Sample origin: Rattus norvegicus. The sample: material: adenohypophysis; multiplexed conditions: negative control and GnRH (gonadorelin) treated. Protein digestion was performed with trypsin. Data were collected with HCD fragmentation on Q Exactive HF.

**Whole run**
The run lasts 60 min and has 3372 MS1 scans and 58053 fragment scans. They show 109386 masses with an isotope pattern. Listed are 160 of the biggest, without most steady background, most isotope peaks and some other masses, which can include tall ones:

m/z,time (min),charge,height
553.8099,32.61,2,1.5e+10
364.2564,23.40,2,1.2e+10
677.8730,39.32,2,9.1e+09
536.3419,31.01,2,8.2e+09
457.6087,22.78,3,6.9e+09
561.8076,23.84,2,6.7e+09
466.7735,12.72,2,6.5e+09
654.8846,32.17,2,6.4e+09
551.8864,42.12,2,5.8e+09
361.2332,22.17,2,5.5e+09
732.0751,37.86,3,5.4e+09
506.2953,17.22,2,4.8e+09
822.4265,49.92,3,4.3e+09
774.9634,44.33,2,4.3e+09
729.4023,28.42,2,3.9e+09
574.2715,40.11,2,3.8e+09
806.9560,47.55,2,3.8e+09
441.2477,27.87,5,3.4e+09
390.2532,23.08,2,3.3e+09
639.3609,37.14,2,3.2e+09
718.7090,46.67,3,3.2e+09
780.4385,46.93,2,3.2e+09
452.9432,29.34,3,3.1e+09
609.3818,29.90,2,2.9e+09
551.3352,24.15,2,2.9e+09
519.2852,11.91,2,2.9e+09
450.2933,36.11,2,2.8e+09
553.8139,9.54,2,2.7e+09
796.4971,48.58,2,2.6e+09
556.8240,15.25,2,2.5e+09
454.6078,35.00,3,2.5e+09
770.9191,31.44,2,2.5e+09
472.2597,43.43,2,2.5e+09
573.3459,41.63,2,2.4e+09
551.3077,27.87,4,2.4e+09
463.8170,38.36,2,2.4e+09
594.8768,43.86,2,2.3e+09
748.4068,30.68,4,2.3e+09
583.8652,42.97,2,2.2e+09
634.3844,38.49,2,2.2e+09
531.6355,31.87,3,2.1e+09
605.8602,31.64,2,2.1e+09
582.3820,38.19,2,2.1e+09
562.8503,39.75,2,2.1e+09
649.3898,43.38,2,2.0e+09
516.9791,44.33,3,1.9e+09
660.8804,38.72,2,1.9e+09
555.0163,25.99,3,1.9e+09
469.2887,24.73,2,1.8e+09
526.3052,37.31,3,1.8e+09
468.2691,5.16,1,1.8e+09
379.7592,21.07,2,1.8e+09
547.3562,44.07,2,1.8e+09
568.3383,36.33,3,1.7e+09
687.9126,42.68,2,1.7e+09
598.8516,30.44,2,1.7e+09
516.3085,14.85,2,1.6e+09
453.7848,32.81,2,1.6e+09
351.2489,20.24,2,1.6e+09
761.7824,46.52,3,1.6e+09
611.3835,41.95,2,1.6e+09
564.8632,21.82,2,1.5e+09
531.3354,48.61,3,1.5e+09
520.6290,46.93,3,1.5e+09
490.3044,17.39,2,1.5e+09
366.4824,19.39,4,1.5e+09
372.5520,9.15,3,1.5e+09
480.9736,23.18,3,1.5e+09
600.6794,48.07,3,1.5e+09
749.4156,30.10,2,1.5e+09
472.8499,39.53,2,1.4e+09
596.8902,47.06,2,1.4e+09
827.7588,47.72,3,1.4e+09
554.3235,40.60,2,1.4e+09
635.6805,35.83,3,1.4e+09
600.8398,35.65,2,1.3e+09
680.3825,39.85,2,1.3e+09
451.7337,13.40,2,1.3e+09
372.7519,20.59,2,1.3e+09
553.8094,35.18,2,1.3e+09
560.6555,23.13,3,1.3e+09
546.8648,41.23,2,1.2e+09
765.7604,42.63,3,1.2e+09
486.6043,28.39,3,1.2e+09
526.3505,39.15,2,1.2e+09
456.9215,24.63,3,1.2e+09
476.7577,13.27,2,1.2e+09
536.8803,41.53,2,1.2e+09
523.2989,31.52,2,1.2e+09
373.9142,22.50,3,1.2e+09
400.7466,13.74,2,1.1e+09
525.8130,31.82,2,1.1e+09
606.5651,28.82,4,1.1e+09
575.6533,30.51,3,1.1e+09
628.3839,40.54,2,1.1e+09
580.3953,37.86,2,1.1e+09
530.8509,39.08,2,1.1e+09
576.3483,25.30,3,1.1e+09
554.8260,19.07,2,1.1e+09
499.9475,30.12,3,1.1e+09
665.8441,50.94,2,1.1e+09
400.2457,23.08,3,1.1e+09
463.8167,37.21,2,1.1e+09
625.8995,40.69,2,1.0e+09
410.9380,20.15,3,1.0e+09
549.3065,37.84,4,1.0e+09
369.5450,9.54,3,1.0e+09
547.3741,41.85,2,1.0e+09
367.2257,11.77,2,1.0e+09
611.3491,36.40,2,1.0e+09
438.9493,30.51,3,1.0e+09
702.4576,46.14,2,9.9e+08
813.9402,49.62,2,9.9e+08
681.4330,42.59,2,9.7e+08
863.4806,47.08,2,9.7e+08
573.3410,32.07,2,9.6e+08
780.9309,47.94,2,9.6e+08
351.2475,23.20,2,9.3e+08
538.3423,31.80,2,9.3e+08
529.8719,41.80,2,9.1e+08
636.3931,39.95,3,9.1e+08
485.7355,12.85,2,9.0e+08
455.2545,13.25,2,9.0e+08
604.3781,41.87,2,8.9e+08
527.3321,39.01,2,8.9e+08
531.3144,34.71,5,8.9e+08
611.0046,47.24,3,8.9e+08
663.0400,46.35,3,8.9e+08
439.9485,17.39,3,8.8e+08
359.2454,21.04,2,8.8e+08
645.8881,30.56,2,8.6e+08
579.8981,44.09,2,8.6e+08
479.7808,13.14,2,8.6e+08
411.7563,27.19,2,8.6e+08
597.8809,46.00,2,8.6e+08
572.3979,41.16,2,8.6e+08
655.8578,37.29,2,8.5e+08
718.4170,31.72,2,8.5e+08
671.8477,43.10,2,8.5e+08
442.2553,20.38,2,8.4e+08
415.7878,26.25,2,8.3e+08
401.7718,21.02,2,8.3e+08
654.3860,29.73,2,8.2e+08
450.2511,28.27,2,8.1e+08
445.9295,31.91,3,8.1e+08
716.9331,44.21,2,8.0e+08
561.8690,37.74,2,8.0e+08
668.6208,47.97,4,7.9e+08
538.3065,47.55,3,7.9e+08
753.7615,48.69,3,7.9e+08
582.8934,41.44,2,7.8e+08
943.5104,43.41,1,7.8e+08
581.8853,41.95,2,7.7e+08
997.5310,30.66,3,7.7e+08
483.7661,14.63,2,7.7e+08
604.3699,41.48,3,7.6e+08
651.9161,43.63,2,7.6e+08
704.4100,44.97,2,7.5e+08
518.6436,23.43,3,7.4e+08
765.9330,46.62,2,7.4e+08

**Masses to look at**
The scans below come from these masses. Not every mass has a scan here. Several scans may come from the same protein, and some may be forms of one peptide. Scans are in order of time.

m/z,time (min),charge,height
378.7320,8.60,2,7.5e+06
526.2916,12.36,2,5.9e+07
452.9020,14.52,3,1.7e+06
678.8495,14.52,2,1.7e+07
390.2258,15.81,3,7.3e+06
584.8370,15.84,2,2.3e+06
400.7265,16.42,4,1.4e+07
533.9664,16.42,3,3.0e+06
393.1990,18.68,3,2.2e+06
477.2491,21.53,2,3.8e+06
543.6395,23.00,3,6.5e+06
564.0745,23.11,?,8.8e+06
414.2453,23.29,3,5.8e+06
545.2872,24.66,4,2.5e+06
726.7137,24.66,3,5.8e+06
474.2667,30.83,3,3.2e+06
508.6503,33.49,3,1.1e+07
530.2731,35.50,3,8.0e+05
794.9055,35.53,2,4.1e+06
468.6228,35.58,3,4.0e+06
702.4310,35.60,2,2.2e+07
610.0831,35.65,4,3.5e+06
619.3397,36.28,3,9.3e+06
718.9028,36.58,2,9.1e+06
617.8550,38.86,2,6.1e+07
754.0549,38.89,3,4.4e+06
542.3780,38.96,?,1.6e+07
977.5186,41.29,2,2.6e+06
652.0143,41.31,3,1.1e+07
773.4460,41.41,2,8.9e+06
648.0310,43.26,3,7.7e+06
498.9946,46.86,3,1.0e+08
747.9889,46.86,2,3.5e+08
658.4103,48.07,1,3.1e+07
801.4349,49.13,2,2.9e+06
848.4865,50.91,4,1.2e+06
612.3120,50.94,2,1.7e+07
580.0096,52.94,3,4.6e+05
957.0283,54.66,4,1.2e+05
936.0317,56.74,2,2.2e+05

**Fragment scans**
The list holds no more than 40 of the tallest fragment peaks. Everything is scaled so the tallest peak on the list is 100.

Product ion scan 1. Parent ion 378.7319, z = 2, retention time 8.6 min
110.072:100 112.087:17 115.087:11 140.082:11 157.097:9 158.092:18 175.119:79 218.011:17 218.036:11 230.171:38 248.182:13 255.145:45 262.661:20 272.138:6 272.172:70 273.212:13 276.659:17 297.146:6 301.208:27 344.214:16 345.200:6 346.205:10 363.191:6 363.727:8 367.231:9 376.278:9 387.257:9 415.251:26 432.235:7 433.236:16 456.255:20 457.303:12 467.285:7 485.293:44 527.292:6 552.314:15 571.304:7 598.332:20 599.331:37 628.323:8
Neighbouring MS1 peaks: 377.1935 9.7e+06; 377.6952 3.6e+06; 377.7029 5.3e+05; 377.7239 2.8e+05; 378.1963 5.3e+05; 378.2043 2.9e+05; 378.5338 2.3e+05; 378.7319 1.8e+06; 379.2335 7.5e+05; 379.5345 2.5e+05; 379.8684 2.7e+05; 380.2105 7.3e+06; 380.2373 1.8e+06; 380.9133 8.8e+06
Labelled peaks: none made
Top hit: unassigned

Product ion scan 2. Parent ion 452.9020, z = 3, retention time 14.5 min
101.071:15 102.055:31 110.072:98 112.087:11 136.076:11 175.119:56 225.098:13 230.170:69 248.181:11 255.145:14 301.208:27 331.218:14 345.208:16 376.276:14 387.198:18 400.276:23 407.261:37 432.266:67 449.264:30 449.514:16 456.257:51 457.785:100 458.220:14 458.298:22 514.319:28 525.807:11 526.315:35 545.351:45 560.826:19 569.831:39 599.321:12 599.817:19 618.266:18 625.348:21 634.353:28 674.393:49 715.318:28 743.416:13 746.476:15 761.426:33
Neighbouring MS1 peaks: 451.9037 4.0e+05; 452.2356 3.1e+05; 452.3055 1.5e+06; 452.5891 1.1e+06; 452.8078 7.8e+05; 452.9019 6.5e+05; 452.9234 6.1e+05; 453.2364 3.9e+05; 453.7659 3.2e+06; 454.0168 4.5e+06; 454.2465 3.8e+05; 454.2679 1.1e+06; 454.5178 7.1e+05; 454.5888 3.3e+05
Labelled peaks: 101.071 = imm Q; 112.087 = imm R-NH3; 175.119 = y1; 230.170 = tag ion; 301.208 = b1; 387.198 = y3; 400.276 = b2; 514.319 = b3; 618.266 = y5; 625.348 = b4-NH3; 715.318 = y6
Top hit: (tmt)-AVNQPC(cam)APDR
ID confidence: 0.99
Source protein: von Willebrand factor A domain-containing protein 8 (Vwa8, A0A0G2K3W1)
Further peaks fit a co-eluting peptide: (tmt)-TTIESHTK(tmt)PSPR, 4+, precursor 453.77. Ions: 432.266 = b2; 456.257 = y4; 545.351 = b3; 674.393 = b4; 761.426 = b5

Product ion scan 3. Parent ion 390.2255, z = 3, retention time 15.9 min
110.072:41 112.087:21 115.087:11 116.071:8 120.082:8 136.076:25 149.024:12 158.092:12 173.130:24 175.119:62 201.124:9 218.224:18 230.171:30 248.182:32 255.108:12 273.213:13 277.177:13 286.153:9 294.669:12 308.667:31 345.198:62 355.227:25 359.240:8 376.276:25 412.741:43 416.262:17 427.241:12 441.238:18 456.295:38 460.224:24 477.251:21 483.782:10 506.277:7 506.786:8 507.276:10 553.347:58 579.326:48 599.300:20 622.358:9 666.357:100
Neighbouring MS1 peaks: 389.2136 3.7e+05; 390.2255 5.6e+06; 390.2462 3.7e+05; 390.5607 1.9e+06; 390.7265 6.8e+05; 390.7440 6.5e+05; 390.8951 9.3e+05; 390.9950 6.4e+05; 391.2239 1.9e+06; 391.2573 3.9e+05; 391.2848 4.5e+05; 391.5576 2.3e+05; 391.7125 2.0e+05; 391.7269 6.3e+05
Labelled peaks: 112.087 = imm R-NH3; 158.092 = y1-NH3; 175.119 = y1; 230.171 = tag ion; 277.177 = y5++; 308.667 = b3++; 345.198 = b1; 355.227 = y6++; 359.240 = y3; 412.741 = y7++; 441.238 = b6++; 456.295 = y4; 460.224 = b2; 553.347 = y5; 599.300 = b3-NH3
Top hit: (tmt)-DDRPPALR
ID confidence: 0.99
Source protein: Dihydropyrimidinase-related protein 1 (Crmp1, A0A8I6A2Y7)

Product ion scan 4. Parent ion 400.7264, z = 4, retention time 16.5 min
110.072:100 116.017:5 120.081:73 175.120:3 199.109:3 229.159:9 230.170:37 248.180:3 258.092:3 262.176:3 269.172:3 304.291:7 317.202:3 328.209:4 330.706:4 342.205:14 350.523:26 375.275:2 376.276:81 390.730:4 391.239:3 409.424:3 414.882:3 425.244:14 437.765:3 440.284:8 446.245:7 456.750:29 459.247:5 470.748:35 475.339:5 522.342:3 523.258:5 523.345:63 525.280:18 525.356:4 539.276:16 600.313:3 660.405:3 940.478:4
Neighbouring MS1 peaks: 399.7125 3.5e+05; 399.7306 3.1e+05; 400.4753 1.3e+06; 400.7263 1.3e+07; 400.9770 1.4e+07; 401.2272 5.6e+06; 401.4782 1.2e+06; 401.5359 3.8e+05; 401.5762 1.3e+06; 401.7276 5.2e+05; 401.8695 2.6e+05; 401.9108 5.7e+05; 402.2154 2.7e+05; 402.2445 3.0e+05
Labelled peaks: 110.072 = imm H; 120.081 = imm F; 229.159 = b2++; 230.170 = tag ion; 258.092 = PC(cam) internal; 262.176 = y2++; 269.172 = b3-NH3++; 330.706 = y3++; 342.205 = b4++; 376.276 = y1; 390.730 = b5++; 440.284 = b2-NH3; 459.247 = y5++; 470.748 = b6++; 523.345 = y2; 539.276 = b7++; 660.405 = y3
Top hit: (tmt)-ARPEPC(cam)HFK(tmt)
ID confidence: 0.99
Source protein: Plasma kallikrein (Klkb1, P14272)

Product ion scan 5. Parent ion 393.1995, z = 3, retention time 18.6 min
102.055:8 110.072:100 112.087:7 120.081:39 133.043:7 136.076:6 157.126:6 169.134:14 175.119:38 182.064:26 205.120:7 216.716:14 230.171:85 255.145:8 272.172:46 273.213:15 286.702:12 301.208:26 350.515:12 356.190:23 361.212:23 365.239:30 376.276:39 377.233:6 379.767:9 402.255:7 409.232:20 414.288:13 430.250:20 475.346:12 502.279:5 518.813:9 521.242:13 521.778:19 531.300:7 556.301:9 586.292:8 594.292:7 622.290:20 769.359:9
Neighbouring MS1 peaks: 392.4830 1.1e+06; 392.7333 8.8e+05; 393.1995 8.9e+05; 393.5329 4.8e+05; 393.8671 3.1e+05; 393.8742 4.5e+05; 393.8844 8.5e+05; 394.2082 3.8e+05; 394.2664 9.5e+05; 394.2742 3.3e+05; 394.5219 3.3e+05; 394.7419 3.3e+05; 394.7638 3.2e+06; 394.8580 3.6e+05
Labelled peaks: 110.072 = imm H; 112.087 = imm R-NH3; 120.081 = imm F; 133.043 = imm C(cam); 175.119 = y1; 205.120 = y3++; 230.171 = tag ion; 255.145 = y2-NH3; 272.172 = y2; 361.212 = b1; 409.232 = y3; 521.242 = b2; 556.301 = y4; 594.292 = a3; 622.290 = b3; 769.359 = b4
Top hit: (tmt)-MC(cam)TFHPR
ID confidence: 0.99
Source protein: Plasma kallikrein (Klkb1, P14272)

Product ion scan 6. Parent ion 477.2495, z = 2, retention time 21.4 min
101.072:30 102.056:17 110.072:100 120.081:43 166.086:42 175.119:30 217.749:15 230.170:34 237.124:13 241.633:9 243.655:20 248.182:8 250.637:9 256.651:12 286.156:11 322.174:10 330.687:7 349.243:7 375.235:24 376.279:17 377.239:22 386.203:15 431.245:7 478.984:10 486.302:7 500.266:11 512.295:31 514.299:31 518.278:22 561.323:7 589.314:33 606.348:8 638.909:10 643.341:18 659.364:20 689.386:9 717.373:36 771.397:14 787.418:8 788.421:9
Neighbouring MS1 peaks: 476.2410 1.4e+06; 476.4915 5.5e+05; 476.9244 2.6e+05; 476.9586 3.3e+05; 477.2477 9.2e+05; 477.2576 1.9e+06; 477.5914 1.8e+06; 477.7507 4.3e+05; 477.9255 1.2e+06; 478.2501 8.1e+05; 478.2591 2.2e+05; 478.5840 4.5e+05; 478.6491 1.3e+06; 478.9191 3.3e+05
Labelled peaks: 101.072 = imm Q; 120.081 = imm F; 166.086 = y1; 230.170 = tag ion; 237.124 = y2; 431.245 = b2; 500.266 = b3-H2O; 518.278 = b3; 561.323 = a4; 589.314 = b4; 717.373 = b5
Top hit: (tmt)-NSSAQAF
ID confidence: 0.98
Source protein: Structural maintenance of chromosomes protein 1A (Smc1a, Q9Z1M9)

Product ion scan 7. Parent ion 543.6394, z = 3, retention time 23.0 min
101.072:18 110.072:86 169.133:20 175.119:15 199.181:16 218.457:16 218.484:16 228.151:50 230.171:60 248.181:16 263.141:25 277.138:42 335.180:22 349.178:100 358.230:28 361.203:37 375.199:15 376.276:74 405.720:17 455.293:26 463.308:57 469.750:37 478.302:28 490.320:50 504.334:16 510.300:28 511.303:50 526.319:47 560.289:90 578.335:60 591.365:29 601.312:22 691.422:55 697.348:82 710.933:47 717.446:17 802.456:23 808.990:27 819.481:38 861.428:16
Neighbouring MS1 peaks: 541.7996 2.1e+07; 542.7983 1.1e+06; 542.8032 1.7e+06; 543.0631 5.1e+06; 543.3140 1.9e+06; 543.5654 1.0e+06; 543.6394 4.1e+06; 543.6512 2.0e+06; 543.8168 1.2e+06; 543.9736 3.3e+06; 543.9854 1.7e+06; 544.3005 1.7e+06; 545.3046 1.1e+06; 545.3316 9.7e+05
Labelled peaks: 101.072 = imm Q; 110.072 = imm H; 230.171 = tag ion; 349.178 = b4++; 376.276 = y1; 405.720 = b5++; 463.308 = y2; 469.750 = b6++; 560.289 = b3; 578.335 = y3; 691.422 = y4; 697.348 = b4; 802.456 = y5-NH3; 819.481 = y5
Top hit: (tmt)-NTDHIQLDSK(tmt)
ID confidence: 0.99
Source protein: RAB43, member RAS oncogene family (Isy1, A0A8I5ZL45)

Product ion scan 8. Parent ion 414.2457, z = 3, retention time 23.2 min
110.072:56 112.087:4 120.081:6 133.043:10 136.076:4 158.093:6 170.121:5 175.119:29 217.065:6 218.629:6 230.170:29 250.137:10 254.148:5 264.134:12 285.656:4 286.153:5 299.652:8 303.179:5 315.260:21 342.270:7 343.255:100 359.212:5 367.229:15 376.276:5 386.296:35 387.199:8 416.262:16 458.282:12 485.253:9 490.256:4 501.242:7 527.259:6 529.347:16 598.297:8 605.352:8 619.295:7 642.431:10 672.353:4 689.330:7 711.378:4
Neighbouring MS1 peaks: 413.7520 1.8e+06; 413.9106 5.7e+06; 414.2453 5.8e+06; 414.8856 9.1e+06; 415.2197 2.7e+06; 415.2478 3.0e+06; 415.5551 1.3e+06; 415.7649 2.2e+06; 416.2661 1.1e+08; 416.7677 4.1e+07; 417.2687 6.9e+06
Labelled peaks: 110.072 = imm H; 112.087 = imm R-NH3; 133.043 = imm C(cam); 158.093 = y1-NH3; 175.119 = y1; 230.170 = tag ion; 264.134 = b2++; 286.153 = y2-NH3; 299.652 = b3++; 303.179 = y2; 367.229 = b1; 416.262 = y3; 527.259 = b2; 529.347 = y4; 598.297 = b3; 642.431 = y5; 711.378 = b4
Top hit: (tmt)-HC(cam)ALLLQR at M+1
ID confidence: 0.99
Source protein: Tetratricopeptide repeat domain 21B (Ttc21b, A0A8I6GBB8)

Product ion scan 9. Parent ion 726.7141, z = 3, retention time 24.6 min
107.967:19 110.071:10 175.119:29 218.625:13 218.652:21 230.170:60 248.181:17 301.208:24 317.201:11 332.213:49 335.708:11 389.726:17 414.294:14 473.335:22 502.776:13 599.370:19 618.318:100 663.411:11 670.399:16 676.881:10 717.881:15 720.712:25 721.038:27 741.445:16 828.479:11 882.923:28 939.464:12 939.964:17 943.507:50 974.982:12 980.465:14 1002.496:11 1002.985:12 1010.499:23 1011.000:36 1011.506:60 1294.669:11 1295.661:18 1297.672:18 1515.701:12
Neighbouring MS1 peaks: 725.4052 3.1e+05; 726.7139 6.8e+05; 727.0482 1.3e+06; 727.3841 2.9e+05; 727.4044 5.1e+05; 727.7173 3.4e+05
Labelled peaks: 175.119 = y1; 230.170 = tag ion; 301.208 = b1; 332.213 = y3++; 389.726 = y4++; 414.294 = b2; 502.776 = y6++; 599.370 = b4; 618.318 = y9++; 663.411 = y3; 720.712 = parent-H2O+++; 721.038 = parent-NH3+++; 741.445 = b6; 828.479 = b7; 882.923 = y15++; 939.464 = y16++; 939.964 = y16++ isotope; 943.507 = b8; 1515.701 = b14
Top hit: (tmt)-ALGQAASDSSGPEDMK(tmt)R
ID confidence: 0.99
Source protein: Nodal modulator 1 (Nomo1, D3ZSA9)

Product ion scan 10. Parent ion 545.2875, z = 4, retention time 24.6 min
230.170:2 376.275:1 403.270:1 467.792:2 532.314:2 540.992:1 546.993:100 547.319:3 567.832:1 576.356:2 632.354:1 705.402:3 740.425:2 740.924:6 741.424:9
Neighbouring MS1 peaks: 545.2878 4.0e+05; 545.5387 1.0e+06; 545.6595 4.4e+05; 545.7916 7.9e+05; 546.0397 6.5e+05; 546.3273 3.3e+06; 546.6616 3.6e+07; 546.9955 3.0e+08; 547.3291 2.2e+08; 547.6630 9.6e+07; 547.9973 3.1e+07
Labelled peaks: 230.170 = tag ion
Top hit: (tmt)-ALGQAASDSSGPEDMK(tmt)R
ID confidence: 0.60
Competing matches: anything else - 0.40
Source protein: Nodal modulator 1 (Nomo1, D3ZSA9), if the peptide is right

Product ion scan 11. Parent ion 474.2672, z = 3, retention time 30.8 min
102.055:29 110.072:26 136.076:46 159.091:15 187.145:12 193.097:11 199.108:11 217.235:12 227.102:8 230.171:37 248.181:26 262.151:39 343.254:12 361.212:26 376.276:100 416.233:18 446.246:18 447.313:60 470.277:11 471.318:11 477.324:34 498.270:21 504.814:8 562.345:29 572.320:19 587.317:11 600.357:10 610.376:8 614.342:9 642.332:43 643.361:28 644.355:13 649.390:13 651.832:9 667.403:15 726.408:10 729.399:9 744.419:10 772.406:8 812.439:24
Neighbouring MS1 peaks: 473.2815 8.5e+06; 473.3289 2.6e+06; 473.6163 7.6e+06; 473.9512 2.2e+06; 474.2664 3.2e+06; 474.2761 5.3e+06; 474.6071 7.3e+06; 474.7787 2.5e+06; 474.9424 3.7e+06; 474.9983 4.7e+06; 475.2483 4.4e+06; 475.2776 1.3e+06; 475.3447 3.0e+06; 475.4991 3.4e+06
Labelled peaks: 102.055 = imm E; 159.091 = imm W; 230.171 = tag ion; 376.276 = y1; 416.233 = y5-H2O++; 562.345 = y2; 572.320 = b3; 643.361 = b4; 649.390 = y3; 772.406 = b5
Top hit: (tmt)-QVDAESWK(tmt)
ID confidence: 0.99
Source protein: Threonine--tRNA ligase 1, cytoplasmic (Tars1, Q5XHY5)

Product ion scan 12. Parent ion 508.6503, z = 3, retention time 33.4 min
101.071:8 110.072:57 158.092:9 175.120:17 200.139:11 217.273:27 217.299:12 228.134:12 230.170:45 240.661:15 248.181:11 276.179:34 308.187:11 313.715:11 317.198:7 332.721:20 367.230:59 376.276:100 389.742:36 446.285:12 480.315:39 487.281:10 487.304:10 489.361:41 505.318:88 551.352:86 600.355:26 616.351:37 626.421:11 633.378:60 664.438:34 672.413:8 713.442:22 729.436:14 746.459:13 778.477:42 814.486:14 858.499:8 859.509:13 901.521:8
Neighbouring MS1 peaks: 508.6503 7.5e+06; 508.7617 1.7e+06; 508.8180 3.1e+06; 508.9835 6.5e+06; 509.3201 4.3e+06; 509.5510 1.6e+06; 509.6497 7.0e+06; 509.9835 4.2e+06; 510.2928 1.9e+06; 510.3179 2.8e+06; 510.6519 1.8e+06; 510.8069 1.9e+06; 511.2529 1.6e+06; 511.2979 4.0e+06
Labelled peaks: 101.071 = imm Q; 110.072 = imm H; 200.139 = LN-CO internal; 228.134 = LN internal; 230.170 = tag ion; 240.661 = b2++; 276.179 = b3++; 308.187 = y3-H2O++; 332.721 = b4++; 367.230 = b1; 376.276 = y1; 389.742 = b5++; 446.285 = b6++; 480.315 = b2; 487.304 = y6++; 505.318 = y2; 551.352 = b3; 616.351 = y3-NH3; 633.378 = y3; 664.438 = b4; 729.436 = y4-NH3; 746.459 = y4; 778.477 = b5
Top hit: (tmt)-HLALNLQEK(tmt)
ID confidence: 0.99
Source protein: Structural maintenance of chromosomes protein 1A (Smc1a, Q9Z1M9)

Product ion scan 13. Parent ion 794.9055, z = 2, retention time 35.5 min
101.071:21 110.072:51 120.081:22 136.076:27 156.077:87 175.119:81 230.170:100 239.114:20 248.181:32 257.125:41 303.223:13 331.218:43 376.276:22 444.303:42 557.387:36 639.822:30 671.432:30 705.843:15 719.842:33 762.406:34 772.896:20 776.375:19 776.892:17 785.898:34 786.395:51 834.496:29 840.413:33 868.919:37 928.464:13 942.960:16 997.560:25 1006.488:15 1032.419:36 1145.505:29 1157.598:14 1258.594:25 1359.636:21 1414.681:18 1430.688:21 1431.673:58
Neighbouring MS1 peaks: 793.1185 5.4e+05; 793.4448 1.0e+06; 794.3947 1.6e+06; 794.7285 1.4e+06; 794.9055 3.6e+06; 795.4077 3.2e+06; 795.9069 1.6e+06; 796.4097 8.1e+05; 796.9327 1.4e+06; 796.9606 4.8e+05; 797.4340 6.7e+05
Labelled peaks: 101.071 = imm Q; 136.076 = imm Y; 175.119 = y1; 230.170 = tag ion; 303.223 = a1; 331.218 = b1; 444.303 = b2; 557.387 = b3; 671.432 = b4; 785.898 = parent-H2O++; 786.395 = parent-NH3++; 834.496 = b5; 997.560 = b6; 1032.419 = y7; 1145.505 = y8; 1157.598 = b7; 1258.594 = y9; 1414.681 = b9
Top hit: (tmt)-TLINYYC(cam)QER
ID confidence: 0.99
Source protein: Tetratricopeptide repeat domain 21B (Ttc21b, A0A8I6GBB8)

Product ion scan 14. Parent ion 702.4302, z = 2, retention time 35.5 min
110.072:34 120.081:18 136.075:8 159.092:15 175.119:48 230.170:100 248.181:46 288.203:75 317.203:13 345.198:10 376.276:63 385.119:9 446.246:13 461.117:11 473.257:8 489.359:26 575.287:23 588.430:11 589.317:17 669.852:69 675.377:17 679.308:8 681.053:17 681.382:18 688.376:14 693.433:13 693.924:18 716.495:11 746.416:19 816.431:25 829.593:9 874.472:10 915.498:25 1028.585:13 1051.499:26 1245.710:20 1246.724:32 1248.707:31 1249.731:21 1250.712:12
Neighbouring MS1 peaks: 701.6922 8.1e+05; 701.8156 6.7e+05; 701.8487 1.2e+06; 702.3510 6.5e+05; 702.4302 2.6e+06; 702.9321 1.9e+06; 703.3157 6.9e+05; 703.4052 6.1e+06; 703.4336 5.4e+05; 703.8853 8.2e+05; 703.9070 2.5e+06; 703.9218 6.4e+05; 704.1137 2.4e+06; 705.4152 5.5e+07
Labelled peaks: 230.170 = tag ion; 317.203 = b1; 376.276 = y1; 446.246 = b2; 489.359 = y2; 575.287 = b3; 588.430 = y3; 688.376 = b4; 693.433 = parent-H2O++; 693.924 = parent-NH3++; 716.495 = y4; 816.431 = b5; 915.498 = b6; 1028.585 = b7
Top hit: (tmt)-SEELQVIK(tmt)
ID confidence: 0.99
Source protein: von Willebrand factor A domain-containing protein 8 (Vwa8, A0A0G2K3W1)

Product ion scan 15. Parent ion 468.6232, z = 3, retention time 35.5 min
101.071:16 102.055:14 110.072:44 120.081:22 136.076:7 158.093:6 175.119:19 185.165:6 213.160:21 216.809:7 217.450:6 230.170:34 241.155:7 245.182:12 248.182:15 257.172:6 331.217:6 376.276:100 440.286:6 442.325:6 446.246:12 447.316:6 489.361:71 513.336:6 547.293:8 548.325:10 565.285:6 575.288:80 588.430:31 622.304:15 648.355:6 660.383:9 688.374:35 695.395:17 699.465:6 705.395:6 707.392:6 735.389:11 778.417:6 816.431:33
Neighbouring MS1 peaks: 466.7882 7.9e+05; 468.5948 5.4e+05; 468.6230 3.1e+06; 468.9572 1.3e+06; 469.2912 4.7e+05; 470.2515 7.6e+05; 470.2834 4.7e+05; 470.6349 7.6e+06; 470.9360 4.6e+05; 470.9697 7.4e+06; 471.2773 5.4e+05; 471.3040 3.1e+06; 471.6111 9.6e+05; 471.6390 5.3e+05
Same neutral mass as scan 14, at another charge and at about the same time. Shared peaks include that scan's b2, b3, b4, b5, y1, y2 and y3.
Labelled peaks: 101.071 = imm Q; 102.055 = imm E; 185.165 = VI-CO internal; 213.160 = VI internal; 230.170 = tag ion; 245.182 = y2++; 376.276 = y1; 446.246 = b2; 489.361 = y2; 547.293 = a3; 575.288 = b3; 588.430 = y3; 688.374 = b4; 699.465 = y4-NH3; 816.431 = b5
Top hit: (tmt)-SEELQVIK(tmt)
ID confidence: 0.99
Source protein: von Willebrand factor A domain-containing protein 8 (Vwa8, A0A0G2K3W1)

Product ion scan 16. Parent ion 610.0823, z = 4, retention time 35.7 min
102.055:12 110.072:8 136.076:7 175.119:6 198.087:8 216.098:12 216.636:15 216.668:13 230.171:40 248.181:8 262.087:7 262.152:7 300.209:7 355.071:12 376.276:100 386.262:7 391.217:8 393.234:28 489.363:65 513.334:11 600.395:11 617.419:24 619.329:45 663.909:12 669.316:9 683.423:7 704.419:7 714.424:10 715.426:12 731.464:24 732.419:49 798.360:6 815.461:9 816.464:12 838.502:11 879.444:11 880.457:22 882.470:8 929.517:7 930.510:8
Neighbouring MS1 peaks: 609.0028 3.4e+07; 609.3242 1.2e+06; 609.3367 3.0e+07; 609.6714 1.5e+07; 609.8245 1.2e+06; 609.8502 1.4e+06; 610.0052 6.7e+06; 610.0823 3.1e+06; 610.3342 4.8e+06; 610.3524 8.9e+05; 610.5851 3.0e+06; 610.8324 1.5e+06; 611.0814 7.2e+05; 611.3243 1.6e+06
Labelled peaks: 102.055 = imm E; 110.072 = imm H; 136.076 = imm Y; 230.171 = tag ion; 376.276 = y1; 513.334 = y2; 663.909 = y7++; 669.316 = b3; 798.360 = b4; 838.502 = y5
Top hit: (tmt)-EYM(ox)EEAIMK(tmt)PLDHK(tmt)
ID confidence: 0.90
Source protein: 6-pyruvoyl tetrahydrobiopterin synthase (Pts, P27213)

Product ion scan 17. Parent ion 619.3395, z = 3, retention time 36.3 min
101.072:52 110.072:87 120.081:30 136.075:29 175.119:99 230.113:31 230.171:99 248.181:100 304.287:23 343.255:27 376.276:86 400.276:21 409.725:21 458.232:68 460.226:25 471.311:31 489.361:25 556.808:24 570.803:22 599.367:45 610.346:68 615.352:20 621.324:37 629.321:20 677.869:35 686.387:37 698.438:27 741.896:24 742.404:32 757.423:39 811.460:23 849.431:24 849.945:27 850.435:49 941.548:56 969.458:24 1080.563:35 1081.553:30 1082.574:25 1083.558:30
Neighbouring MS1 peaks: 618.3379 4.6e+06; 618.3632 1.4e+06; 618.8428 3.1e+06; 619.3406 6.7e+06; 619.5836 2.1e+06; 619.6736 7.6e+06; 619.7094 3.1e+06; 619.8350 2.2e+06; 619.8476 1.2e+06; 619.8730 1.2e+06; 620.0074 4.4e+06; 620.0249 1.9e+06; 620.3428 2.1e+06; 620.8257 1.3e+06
Labelled peaks: 101.072 = imm Q; 175.119 = y1; 230.171 = tag ion; 458.232 = b6++; 615.352 = y5; 621.324 = b10++; 629.321 = b3-NH3; 677.869 = b11++; 686.387 = y6; 741.896 = b12++; 742.404 = b12++ isotope; 757.423 = y7; 941.548 = y9; 969.458 = b7-NH3; 1081.553 = b8-H2O
Top hit: (tmt)-MERPGDAIAALQQAR
ID confidence: 0.99
Source protein: Tetratricopeptide repeat domain 21B (Ttc21b, A0A8I6GBB8)

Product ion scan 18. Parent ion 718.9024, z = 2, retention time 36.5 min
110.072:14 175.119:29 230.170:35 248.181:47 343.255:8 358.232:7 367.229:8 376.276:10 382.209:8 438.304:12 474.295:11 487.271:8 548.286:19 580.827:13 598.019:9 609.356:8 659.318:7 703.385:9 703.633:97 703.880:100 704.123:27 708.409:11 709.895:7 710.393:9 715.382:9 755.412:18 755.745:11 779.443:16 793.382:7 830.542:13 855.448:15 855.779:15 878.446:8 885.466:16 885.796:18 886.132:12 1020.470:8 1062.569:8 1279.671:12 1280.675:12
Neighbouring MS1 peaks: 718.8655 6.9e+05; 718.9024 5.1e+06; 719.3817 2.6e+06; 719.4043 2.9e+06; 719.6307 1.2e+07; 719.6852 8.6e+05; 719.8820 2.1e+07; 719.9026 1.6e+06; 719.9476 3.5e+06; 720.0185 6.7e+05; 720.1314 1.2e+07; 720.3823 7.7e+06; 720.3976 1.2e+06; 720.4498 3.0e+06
Labelled peaks: 175.119 = y1; 230.170 = tag ion; 358.232 = b1; 487.271 = b2; 709.895 = parent-H2O++; 710.393 = parent-NH3++; 715.382 = b4; 878.446 = b5; 1062.569 = b7
Top hit: (tmt)-QEVEYIALSR
ID confidence: 0.90
Source protein: von Willebrand factor A domain-containing protein 8 (Vwa8, A0A0G2K3W1)

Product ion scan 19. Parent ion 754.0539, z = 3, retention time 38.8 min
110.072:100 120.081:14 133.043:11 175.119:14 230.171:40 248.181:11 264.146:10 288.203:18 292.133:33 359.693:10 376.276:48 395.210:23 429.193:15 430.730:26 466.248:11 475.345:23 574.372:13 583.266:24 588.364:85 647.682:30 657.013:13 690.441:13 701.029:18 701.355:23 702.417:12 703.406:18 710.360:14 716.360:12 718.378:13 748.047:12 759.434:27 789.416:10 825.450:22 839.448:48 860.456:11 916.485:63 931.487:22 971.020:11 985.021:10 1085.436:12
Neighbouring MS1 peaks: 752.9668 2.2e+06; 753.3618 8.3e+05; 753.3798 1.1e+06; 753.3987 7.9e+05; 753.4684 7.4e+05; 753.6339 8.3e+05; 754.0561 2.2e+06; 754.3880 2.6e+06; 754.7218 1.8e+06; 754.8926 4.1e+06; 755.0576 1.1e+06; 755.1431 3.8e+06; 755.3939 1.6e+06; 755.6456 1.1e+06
Labelled peaks: 110.072 = imm H; 120.081 = imm F; 133.043 = imm C(cam); 230.171 = tag ion; 292.133 = y2; 429.193 = y3; 583.266 = y5; 588.364 = b6++; 702.417 = b8++; 748.047 = parent-H2O+++; 759.434 = b9++; 839.448 = b10++; 916.485 = b12++; 985.021 = b13++; 1085.436 = y9
Top hit: (tmt)-EQFALK(tmt)PMNC(cam)PGHC(cam)L
ID confidence: 0.55
Competing matches: anything else - 0.45
Source protein: Threonine--tRNA ligase 1, cytoplasmic (Tars1, Q5XHY5), if the peptide is right

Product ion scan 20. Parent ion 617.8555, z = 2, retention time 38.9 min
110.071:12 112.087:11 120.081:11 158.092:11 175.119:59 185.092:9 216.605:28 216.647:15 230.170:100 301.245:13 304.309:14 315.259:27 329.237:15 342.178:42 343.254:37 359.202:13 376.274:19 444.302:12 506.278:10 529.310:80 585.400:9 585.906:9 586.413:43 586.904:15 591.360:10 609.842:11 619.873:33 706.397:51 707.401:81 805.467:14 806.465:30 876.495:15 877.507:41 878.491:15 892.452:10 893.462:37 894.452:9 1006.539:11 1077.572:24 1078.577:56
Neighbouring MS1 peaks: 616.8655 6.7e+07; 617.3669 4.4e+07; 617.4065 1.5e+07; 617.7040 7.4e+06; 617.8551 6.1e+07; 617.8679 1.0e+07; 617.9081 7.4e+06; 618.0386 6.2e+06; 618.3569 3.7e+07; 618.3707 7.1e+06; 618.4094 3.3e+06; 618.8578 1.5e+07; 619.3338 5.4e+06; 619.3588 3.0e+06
Labelled peaks: 112.087 = imm R-NH3; 120.081 = imm F; 158.092 = y1-NH3; 175.119 = y1; 230.170 = tag ion; 315.259 = a1; 342.178 = y3-NH3; 343.254 = b1; 359.202 = y3; 444.302 = b2; 529.310 = y5; 706.397 = b4; 805.467 = b5; 876.495 = b6; 892.452 = y8
Top hit: (tmt)-ITFDVAPSR
ID confidence: 0.99
Source protein: Nodal modulator 1 (Nomo1, D3ZSA9)

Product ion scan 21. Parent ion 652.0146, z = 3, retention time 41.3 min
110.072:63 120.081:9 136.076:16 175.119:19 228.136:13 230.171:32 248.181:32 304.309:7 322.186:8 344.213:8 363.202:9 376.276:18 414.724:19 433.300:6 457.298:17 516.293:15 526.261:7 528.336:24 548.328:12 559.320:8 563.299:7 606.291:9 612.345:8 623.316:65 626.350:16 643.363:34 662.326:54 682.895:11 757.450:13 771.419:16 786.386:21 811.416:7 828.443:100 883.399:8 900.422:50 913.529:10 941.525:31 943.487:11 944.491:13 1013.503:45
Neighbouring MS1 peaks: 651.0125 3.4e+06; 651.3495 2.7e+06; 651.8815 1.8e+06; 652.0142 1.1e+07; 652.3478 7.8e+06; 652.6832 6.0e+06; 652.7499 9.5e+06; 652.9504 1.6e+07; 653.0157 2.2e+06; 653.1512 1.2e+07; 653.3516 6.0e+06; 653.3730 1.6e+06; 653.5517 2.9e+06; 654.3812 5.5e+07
Labelled peaks: 136.076 = imm Y; 175.119 = y1; 228.136 = IN internal; 230.171 = tag ion; 344.213 = b1; 363.202 = y3; 457.298 = b2; 526.261 = y4; 528.336 = b3; 606.291 = y5-NH3; 623.316 = y5; 643.363 = b4; 771.419 = b5; 786.386 = y6; 811.416 = b6-NH3; 828.443 = b6; 883.399 = y7-NH3; 900.422 = y7; 913.529 = a7; 941.525 = b7; 1013.503 = y8
Top hit: (tmt)-NLADQGIINYPYSTR
ID confidence: 0.99
Source protein: von Willebrand factor A domain-containing protein 8 (Vwa8, A0A0G2K3W1)

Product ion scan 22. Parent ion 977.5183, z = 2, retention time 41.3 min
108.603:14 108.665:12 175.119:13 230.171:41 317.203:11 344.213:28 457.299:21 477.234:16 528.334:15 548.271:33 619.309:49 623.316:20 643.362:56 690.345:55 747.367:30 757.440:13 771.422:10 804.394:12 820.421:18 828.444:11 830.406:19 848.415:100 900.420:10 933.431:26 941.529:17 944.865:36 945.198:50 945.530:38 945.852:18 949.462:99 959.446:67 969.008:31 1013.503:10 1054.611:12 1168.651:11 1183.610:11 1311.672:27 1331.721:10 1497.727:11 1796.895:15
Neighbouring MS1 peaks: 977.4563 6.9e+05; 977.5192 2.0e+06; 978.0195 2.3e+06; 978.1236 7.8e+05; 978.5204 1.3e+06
Same neutral mass as scan 21, at another charge and at about the same time. Recurring here: that scan's b4, b5, b6, b7, y1, y5, y7 and y8.
Labelled peaks: 175.119 = y1; 230.171 = tag ion; 344.213 = b1; 457.299 = b2; 528.334 = b3; 623.316 = y5; 643.362 = b4; 771.422 = b5; 828.444 = b6; 900.420 = y7; 941.529 = b7; 969.008 = parent-NH3++; 1013.503 = y8; 1054.611 = b8; 1168.651 = b9; 1183.610 = y10; 1311.672 = y11; 1331.721 = b10; 1497.727 = y13
Top hit: (tmt)-NLADQGIINYPYSTR
ID confidence: 0.99
Source protein: von Willebrand factor A domain-containing protein 8 (Vwa8, A0A0G2K3W1)

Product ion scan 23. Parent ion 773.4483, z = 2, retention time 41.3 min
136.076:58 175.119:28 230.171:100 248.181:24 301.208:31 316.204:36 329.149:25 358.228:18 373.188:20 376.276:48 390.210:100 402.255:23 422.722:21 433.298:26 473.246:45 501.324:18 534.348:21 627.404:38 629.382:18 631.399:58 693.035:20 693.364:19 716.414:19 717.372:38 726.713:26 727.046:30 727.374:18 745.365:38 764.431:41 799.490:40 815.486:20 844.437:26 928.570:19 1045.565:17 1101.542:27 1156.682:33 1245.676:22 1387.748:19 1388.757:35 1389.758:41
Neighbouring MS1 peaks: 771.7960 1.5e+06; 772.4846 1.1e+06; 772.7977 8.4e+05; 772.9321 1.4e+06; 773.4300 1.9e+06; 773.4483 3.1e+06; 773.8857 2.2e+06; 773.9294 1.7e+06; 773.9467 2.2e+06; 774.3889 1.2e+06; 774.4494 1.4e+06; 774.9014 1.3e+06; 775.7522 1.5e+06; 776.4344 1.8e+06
Labelled peaks: 175.119 = y1; 230.171 = tag ion; 301.208 = b1; 373.188 = y4-NH3; 390.210 = y4; 402.255 = b2; 501.324 = b3; 629.382 = b4; 716.414 = b5; 815.486 = b6; 928.570 = b7; 1045.565 = y10; 1156.682 = b9; 1245.676 = y12
Top hit: (tmt)-ATVQSVLLDSAGR
ID confidence: 0.99
Source protein: All-trans-retinol 13,14-reductase (Retsat, Q8VHE9)

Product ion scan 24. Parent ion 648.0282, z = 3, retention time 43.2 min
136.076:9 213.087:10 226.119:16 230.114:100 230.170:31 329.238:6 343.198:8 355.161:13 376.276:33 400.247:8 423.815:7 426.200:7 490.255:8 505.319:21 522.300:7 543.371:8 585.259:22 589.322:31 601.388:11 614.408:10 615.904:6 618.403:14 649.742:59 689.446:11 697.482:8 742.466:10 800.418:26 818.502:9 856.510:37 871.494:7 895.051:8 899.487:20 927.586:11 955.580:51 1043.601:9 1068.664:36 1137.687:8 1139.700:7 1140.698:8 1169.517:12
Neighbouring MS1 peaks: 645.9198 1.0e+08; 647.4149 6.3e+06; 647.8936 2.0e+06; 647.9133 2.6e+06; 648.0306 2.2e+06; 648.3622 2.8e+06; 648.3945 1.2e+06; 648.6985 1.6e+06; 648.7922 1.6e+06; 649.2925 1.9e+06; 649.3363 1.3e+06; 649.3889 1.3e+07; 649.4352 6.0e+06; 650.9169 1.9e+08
Labelled peaks: 230.170 = tag ion; 355.161 = PQE internal; 376.276 = y1; 426.200 = PQEA internal; 490.255 = b2; 505.319 = y2; 522.300 = y7++; 589.322 = b3; 618.403 = y3; 689.446 = y4; 800.418 = b5; 871.494 = a6; 899.487 = b6; 1043.601 = y7
Top hit: (tmt)-EMVPNVPQEALEK(tmt)
ID confidence: 0.99
Source protein: von Willebrand factor A domain-containing protein 8 (Vwa8, A0A0G2K3W1)

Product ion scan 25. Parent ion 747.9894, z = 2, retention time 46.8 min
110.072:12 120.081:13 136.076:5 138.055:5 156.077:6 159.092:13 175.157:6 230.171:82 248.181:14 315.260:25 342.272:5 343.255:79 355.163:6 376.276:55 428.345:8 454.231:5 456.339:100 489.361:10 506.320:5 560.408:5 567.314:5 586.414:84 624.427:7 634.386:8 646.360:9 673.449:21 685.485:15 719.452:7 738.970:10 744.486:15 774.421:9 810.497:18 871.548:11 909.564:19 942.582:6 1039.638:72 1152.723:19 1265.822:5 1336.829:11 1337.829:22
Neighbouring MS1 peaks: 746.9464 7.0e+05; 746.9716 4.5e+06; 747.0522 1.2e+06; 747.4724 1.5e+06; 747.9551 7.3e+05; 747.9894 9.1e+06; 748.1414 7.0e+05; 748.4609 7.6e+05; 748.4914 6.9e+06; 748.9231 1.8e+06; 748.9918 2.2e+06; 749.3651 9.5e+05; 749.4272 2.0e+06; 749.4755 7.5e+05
Labelled peaks: 230.171 = tag ion; 315.260 = a1; 343.255 = b1; 355.163 = PAGE internal; 376.276 = y1; 428.345 = a2; 454.231 = PAGEV internal; 456.339 = b2; 489.361 = y2; 586.414 = y3; 624.427 = b4; 685.485 = y4; 810.497 = b6; 871.548 = y6; 909.564 = b7; 942.582 = y7; 1039.638 = y8; 1152.723 = y9
Top hit: (tmt)-ILPAGEVPLK(tmt)
ID confidence: 0.99
Source protein: von Willebrand factor A domain-containing protein 8 (Vwa8, A0A0G2K3W1)

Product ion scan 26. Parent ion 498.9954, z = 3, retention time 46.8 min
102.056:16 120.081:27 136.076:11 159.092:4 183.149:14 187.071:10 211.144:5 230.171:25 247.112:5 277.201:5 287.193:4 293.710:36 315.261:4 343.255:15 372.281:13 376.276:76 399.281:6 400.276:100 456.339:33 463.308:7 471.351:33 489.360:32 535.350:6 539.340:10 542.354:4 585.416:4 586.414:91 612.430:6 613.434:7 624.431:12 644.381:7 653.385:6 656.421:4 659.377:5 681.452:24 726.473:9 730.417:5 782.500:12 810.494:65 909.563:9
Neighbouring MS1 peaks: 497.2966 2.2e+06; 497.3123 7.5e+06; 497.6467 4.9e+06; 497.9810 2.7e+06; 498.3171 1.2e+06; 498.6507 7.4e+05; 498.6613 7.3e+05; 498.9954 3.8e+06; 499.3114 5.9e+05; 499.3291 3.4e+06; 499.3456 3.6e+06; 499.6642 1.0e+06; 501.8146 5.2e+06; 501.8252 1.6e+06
Same neutral mass as scan 25, at another charge and at about the same time. The peaks in common include that scan's b1, b2, b4, b6, b7, y1, y2 and y3.
Labelled peaks: 102.056 = imm E; 183.149 = LP-CO internal; 187.071 = GE internal; 211.144 = LP internal; 230.171 = tag ion; 293.710 = y3++; 315.261 = a1; 343.255 = b1; 376.276 = y1; 456.339 = b2; 471.351 = y2-H2O; 489.360 = y2; 586.414 = y3; 624.431 = b4; 681.452 = b5; 782.500 = a6; 810.494 = b6; 909.563 = b7
Top hit: (tmt)-ILPAGEVPLK(tmt)
ID confidence: 0.99
Source protein: von Willebrand factor A domain-containing protein 8 (Vwa8, A0A0G2K3W1)

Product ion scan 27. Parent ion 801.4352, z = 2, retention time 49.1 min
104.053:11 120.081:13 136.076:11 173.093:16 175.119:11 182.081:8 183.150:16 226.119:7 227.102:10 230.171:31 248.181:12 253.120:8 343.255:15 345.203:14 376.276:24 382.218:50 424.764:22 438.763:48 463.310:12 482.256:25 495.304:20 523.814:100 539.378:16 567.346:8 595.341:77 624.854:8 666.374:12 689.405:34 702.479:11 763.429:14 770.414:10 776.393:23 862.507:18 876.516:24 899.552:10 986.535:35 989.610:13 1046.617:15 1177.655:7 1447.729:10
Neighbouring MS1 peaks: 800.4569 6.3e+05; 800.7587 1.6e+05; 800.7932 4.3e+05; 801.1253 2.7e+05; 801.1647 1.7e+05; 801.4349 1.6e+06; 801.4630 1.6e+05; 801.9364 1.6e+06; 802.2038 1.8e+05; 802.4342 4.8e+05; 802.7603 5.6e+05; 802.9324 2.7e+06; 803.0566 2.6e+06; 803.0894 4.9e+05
Labelled peaks: 104.053 = imm M; 136.076 = imm Y; 173.093 = AT internal; 182.081 = y1; 230.171 = tag ion; 253.120 = y2; 345.203 = b1; 438.763 = b6++; 482.256 = b2; 495.304 = b7++; 523.814 = b8++; 567.346 = a3; 595.341 = b3; 624.854 = b10++; 666.374 = b11-H2O++; 763.429 = b5; 876.516 = b6; 989.610 = b7; 1046.617 = b8; 1177.655 = b9
Top hit: (tmt)-DHIPALLGMATAY
ID confidence: 0.99
Source protein: Tetratricopeptide repeat domain 21B (Ttc21b, A0A8I6GBB8)

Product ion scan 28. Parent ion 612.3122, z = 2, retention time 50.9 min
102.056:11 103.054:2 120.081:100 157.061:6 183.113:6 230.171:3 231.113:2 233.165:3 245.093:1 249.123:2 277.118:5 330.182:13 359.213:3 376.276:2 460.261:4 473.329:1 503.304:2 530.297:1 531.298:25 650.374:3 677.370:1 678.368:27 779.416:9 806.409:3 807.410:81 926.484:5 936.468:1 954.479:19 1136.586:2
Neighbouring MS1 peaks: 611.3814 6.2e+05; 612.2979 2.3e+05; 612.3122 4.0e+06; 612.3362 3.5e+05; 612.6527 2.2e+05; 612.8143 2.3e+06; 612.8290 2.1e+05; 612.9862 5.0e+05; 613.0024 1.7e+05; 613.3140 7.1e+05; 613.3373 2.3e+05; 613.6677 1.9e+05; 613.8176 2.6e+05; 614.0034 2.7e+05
Labelled peaks: none made
Top hit: no confident match

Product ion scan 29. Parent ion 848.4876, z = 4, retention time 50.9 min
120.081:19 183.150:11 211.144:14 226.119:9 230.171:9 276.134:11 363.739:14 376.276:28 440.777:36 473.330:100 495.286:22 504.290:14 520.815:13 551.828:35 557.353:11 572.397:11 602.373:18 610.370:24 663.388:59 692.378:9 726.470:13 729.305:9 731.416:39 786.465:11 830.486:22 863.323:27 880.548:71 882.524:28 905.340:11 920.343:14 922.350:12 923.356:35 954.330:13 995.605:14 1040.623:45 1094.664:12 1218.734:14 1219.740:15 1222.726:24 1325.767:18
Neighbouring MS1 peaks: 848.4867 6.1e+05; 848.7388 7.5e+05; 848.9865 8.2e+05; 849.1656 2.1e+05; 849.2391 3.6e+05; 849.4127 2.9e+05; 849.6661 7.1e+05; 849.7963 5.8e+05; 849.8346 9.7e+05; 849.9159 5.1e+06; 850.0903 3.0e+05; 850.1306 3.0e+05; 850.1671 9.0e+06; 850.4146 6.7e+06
Labelled peaks: 226.119 = APG internal; 230.171 = tag ion; 363.739 = y5++; 376.276 = y1; 440.777 = y7++; 572.397 = y3; 726.470 = y5; 786.465 = y15++; 880.548 = y7; 1218.734 = y11; 1219.740 = y11 isotope
Top hit: (tmt)-GPPPSGIATLVSGIAGGGTPGQAPGALPGPGPVK(tmt)
ID confidence: 0.55
Competing matches: anything else - 0.45
Source protein: Dynactin subunit 1 (C4h2orf81, A0ABK0LN67), if the peptide is right

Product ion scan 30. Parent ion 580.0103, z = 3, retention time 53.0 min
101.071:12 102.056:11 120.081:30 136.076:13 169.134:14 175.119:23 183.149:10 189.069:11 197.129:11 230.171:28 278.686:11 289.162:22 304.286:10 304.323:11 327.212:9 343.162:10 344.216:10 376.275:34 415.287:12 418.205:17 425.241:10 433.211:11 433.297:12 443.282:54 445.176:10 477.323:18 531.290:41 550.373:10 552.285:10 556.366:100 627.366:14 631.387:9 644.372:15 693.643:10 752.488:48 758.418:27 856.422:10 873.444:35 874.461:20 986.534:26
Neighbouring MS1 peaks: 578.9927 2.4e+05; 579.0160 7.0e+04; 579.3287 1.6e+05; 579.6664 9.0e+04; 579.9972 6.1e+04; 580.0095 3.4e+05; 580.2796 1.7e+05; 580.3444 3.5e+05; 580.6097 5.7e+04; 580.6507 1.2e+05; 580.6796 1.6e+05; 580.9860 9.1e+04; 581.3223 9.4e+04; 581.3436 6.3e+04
Labelled peaks: 102.056 = imm E; 169.134 = PV-CO internal; 175.119 = y1; 197.129 = PV internal; 230.171 = tag ion; 289.162 = y2; 343.162 = LN(deam)N internal; 344.216 = b1; 415.287 = a2; 418.205 = y3; 425.241 = PVLN(deam) internal; 443.282 = b2; 531.290 = y4; 556.366 = b3; 644.372 = y5; 752.488 = b5; 758.418 = y6; 856.422 = y7-NH3; 873.444 = y7; 986.534 = y8
Top hit: (tmt)-NVLPVLN(deam)NLLENR
ID confidence: 0.95
Source protein: von Willebrand factor A domain-containing protein 8 (Vwa8, A0A0G2K3W1)

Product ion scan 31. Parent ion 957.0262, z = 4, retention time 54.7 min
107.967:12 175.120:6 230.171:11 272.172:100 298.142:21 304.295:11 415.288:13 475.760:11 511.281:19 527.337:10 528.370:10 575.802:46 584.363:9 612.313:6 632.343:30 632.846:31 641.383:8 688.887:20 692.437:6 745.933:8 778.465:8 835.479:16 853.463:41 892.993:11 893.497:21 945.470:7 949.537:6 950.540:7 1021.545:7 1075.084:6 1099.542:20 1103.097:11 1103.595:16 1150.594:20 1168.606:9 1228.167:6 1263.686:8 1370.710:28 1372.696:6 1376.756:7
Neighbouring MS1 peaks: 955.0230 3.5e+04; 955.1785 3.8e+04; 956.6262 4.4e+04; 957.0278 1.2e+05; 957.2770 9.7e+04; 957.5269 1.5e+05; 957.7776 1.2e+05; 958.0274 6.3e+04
Labelled peaks: 175.120 = y1; 230.171 = tag ion; 272.172 = y2; 298.142 = y5-NH3++; 415.288 = GK(tmt) internal; 527.337 = b3; 528.370 = LGK(tmt) internal; 584.363 = b4; 612.313 = y5; 641.383 = b5; 853.463 = b7; 892.993 = y15++; 893.497 = y8; 949.537 = y16++; 1021.545 = b9; 1103.097 = y19++; 1103.595 = y19++ isotope; 1150.594 = b10; 1168.606 = y20++; 1228.167 = b20++; 1263.686 = b11; 1370.710 = y13; 1376.756 = b12
Top hit: (tmt)-SPLGGPDPAELLLMGSYLGK(tmt)PGPPEPALPQDPR
ID confidence: 0.98
Source protein: Nuclear envelope pore membrane protein POM 121 (Pom121, P52591)

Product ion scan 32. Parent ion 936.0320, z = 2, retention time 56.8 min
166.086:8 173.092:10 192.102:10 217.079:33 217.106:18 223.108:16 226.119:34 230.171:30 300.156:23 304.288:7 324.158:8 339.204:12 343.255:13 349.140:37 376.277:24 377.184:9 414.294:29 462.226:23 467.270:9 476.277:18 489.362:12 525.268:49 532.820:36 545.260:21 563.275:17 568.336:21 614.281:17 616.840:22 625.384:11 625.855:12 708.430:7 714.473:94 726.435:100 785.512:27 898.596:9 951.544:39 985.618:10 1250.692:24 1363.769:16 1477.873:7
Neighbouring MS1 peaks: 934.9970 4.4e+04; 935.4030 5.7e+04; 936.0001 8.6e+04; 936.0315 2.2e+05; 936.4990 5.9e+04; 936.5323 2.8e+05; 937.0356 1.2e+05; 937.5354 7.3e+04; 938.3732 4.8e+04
Labelled peaks: 166.086 = y1; 223.108 = y2; 230.171 = tag ion; 300.156 = LAD internal; 324.158 = y3; 339.204 = PQL internal; 343.255 = b1; 377.184 = y4-H2O; 414.294 = b2; 525.268 = PQLAD internal; 625.384 = b4; 708.430 = b5-H2O; 726.435 = b5; 951.544 = b7; 1250.692 = b10; 1363.769 = b11
Top hit: (tmt)-IAPNTPQLADLIATGF
ID confidence: 0.99
Source protein: Nodal modulator 1 (Nomo1, D3ZSA9)

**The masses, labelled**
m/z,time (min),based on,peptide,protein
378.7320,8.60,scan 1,no label,-
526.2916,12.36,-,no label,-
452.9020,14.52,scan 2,(tmt)-AVNQPC(cam)APDR,Vwa8
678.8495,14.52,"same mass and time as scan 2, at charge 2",(tmt)-AVNQPC(cam)APDR,Vwa8
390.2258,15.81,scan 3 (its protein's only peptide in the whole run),(tmt)-DDRPPALR,Crmp1 (rests on one peptide)
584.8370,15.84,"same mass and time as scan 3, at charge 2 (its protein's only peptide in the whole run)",(tmt)-DDRPPALR,Crmp1 (rests on one peptide)
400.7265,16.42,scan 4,(tmt)-ARPEPC(cam)HFK(tmt),Klkb1
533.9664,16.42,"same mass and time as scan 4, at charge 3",(tmt)-ARPEPC(cam)HFK(tmt),Klkb1
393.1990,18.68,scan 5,(tmt)-MC(cam)TFHPR,Klkb1
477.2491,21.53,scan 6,(tmt)-NSSAQAF,Smc1a
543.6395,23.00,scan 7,(tmt)-NTDHIQLDSK(tmt),Isy1
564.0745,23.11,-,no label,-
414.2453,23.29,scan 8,(tmt)-HC(cam)ALLLQR at M+1,Ttc21b
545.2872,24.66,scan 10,(tmt)-ALGQAASDSSGPEDMK(tmt)R (uncertain),"Nomo1, if the peptide is right"
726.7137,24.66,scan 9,(tmt)-ALGQAASDSSGPEDMK(tmt)R,Nomo1
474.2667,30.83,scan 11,(tmt)-QVDAESWK(tmt),Tars1
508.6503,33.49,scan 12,(tmt)-HLALNLQEK(tmt),Smc1a
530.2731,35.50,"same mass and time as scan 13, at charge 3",(tmt)-TLINYYC(cam)QER,Ttc21b
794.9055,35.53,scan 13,(tmt)-TLINYYC(cam)QER,Ttc21b
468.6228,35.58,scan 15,(tmt)-SEELQVIK(tmt),Vwa8
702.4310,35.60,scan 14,(tmt)-SEELQVIK(tmt),Vwa8
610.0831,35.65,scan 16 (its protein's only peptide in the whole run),(tmt)-EYM(ox)EEAIMK(tmt)PLDHK(tmt),Pts (rests on one peptide)
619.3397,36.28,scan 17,(tmt)-MERPGDAIAALQQAR,Ttc21b
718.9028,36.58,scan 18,(tmt)-QEVEYIALSR,Vwa8
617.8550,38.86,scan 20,(tmt)-ITFDVAPSR,Nomo1
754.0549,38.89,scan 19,(tmt)-EQFALK(tmt)PMNC(cam)PGHC(cam)L (uncertain),"Tars1, if the peptide is right"
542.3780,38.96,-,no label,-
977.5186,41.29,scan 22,(tmt)-NLADQGIINYPYSTR,Vwa8
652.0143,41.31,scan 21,(tmt)-NLADQGIINYPYSTR,Vwa8
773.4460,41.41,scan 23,(tmt)-ATVQSVLLDSAGR,Retsat
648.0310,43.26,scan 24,(tmt)-EMVPNVPQEALEK(tmt),Vwa8
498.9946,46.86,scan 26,(tmt)-ILPAGEVPLK(tmt),Vwa8
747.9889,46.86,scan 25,(tmt)-ILPAGEVPLK(tmt),Vwa8
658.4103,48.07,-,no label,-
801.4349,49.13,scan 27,(tmt)-DHIPALLGMATAY,Ttc21b
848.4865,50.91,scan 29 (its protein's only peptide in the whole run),(tmt)-GPPPSGIATLVSGIAGGGTPGQAPGALPGPGPVK(tmt) (uncertain),"C4h2orf81, if the peptide is right (rests on one peptide)"
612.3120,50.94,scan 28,no label,-
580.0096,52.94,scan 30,(tmt)-NVLPVLN(deam)NLLENR,Vwa8
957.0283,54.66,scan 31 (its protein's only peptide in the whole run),(tmt)-SPLGGPDPAELLLMGSYLGK(tmt)PGPPEPALPQDPR,Pom121 (rests on one peptide)
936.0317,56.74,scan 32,(tmt)-IAPNTPQLADLIATGF,Nomo1

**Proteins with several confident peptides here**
- Scans 2, 14, 15, 18, 21, 22, 24, 25, 26 and 30: 7 peptides of von Willebrand factor A domain-containing protein 8 (Vwa8, A0A0G2K3W1). These scans cover residues 128-137, 183-195, 410-419, 613-633, 963-977 and 1427-1436 of its 1905 residues.
- Scans 4 and 5: 2 peptides of Plasma kallikrein (Klkb1, P14272). These scans cover residues 50-56 and 287-295 of its 638 residues.
- Scans 6 and 12: 2 peptides of Structural maintenance of chromosomes protein 1A (Smc1a, Q9Z1M9). These scans cover residues 726-734 and 1091-1097 of its 1233 residues.
- Scans 8, 13, 17 and 27: 4 peptides of Tetratricopeptide repeat domain 21B (Ttc21b, A0A8I6GBB8). These scans cover residues 8-17, 843-857, 939-946 and 1154-1166 of its 1315 residues.
- Scans 9, 20 and 32: 3 peptides of Nodal modulator 1 (Nomo1, D3ZSA9). These scans cover residues 292-300, 385-400 and 1204-1220 of its 1230 residues. Scan 10 may belong here too.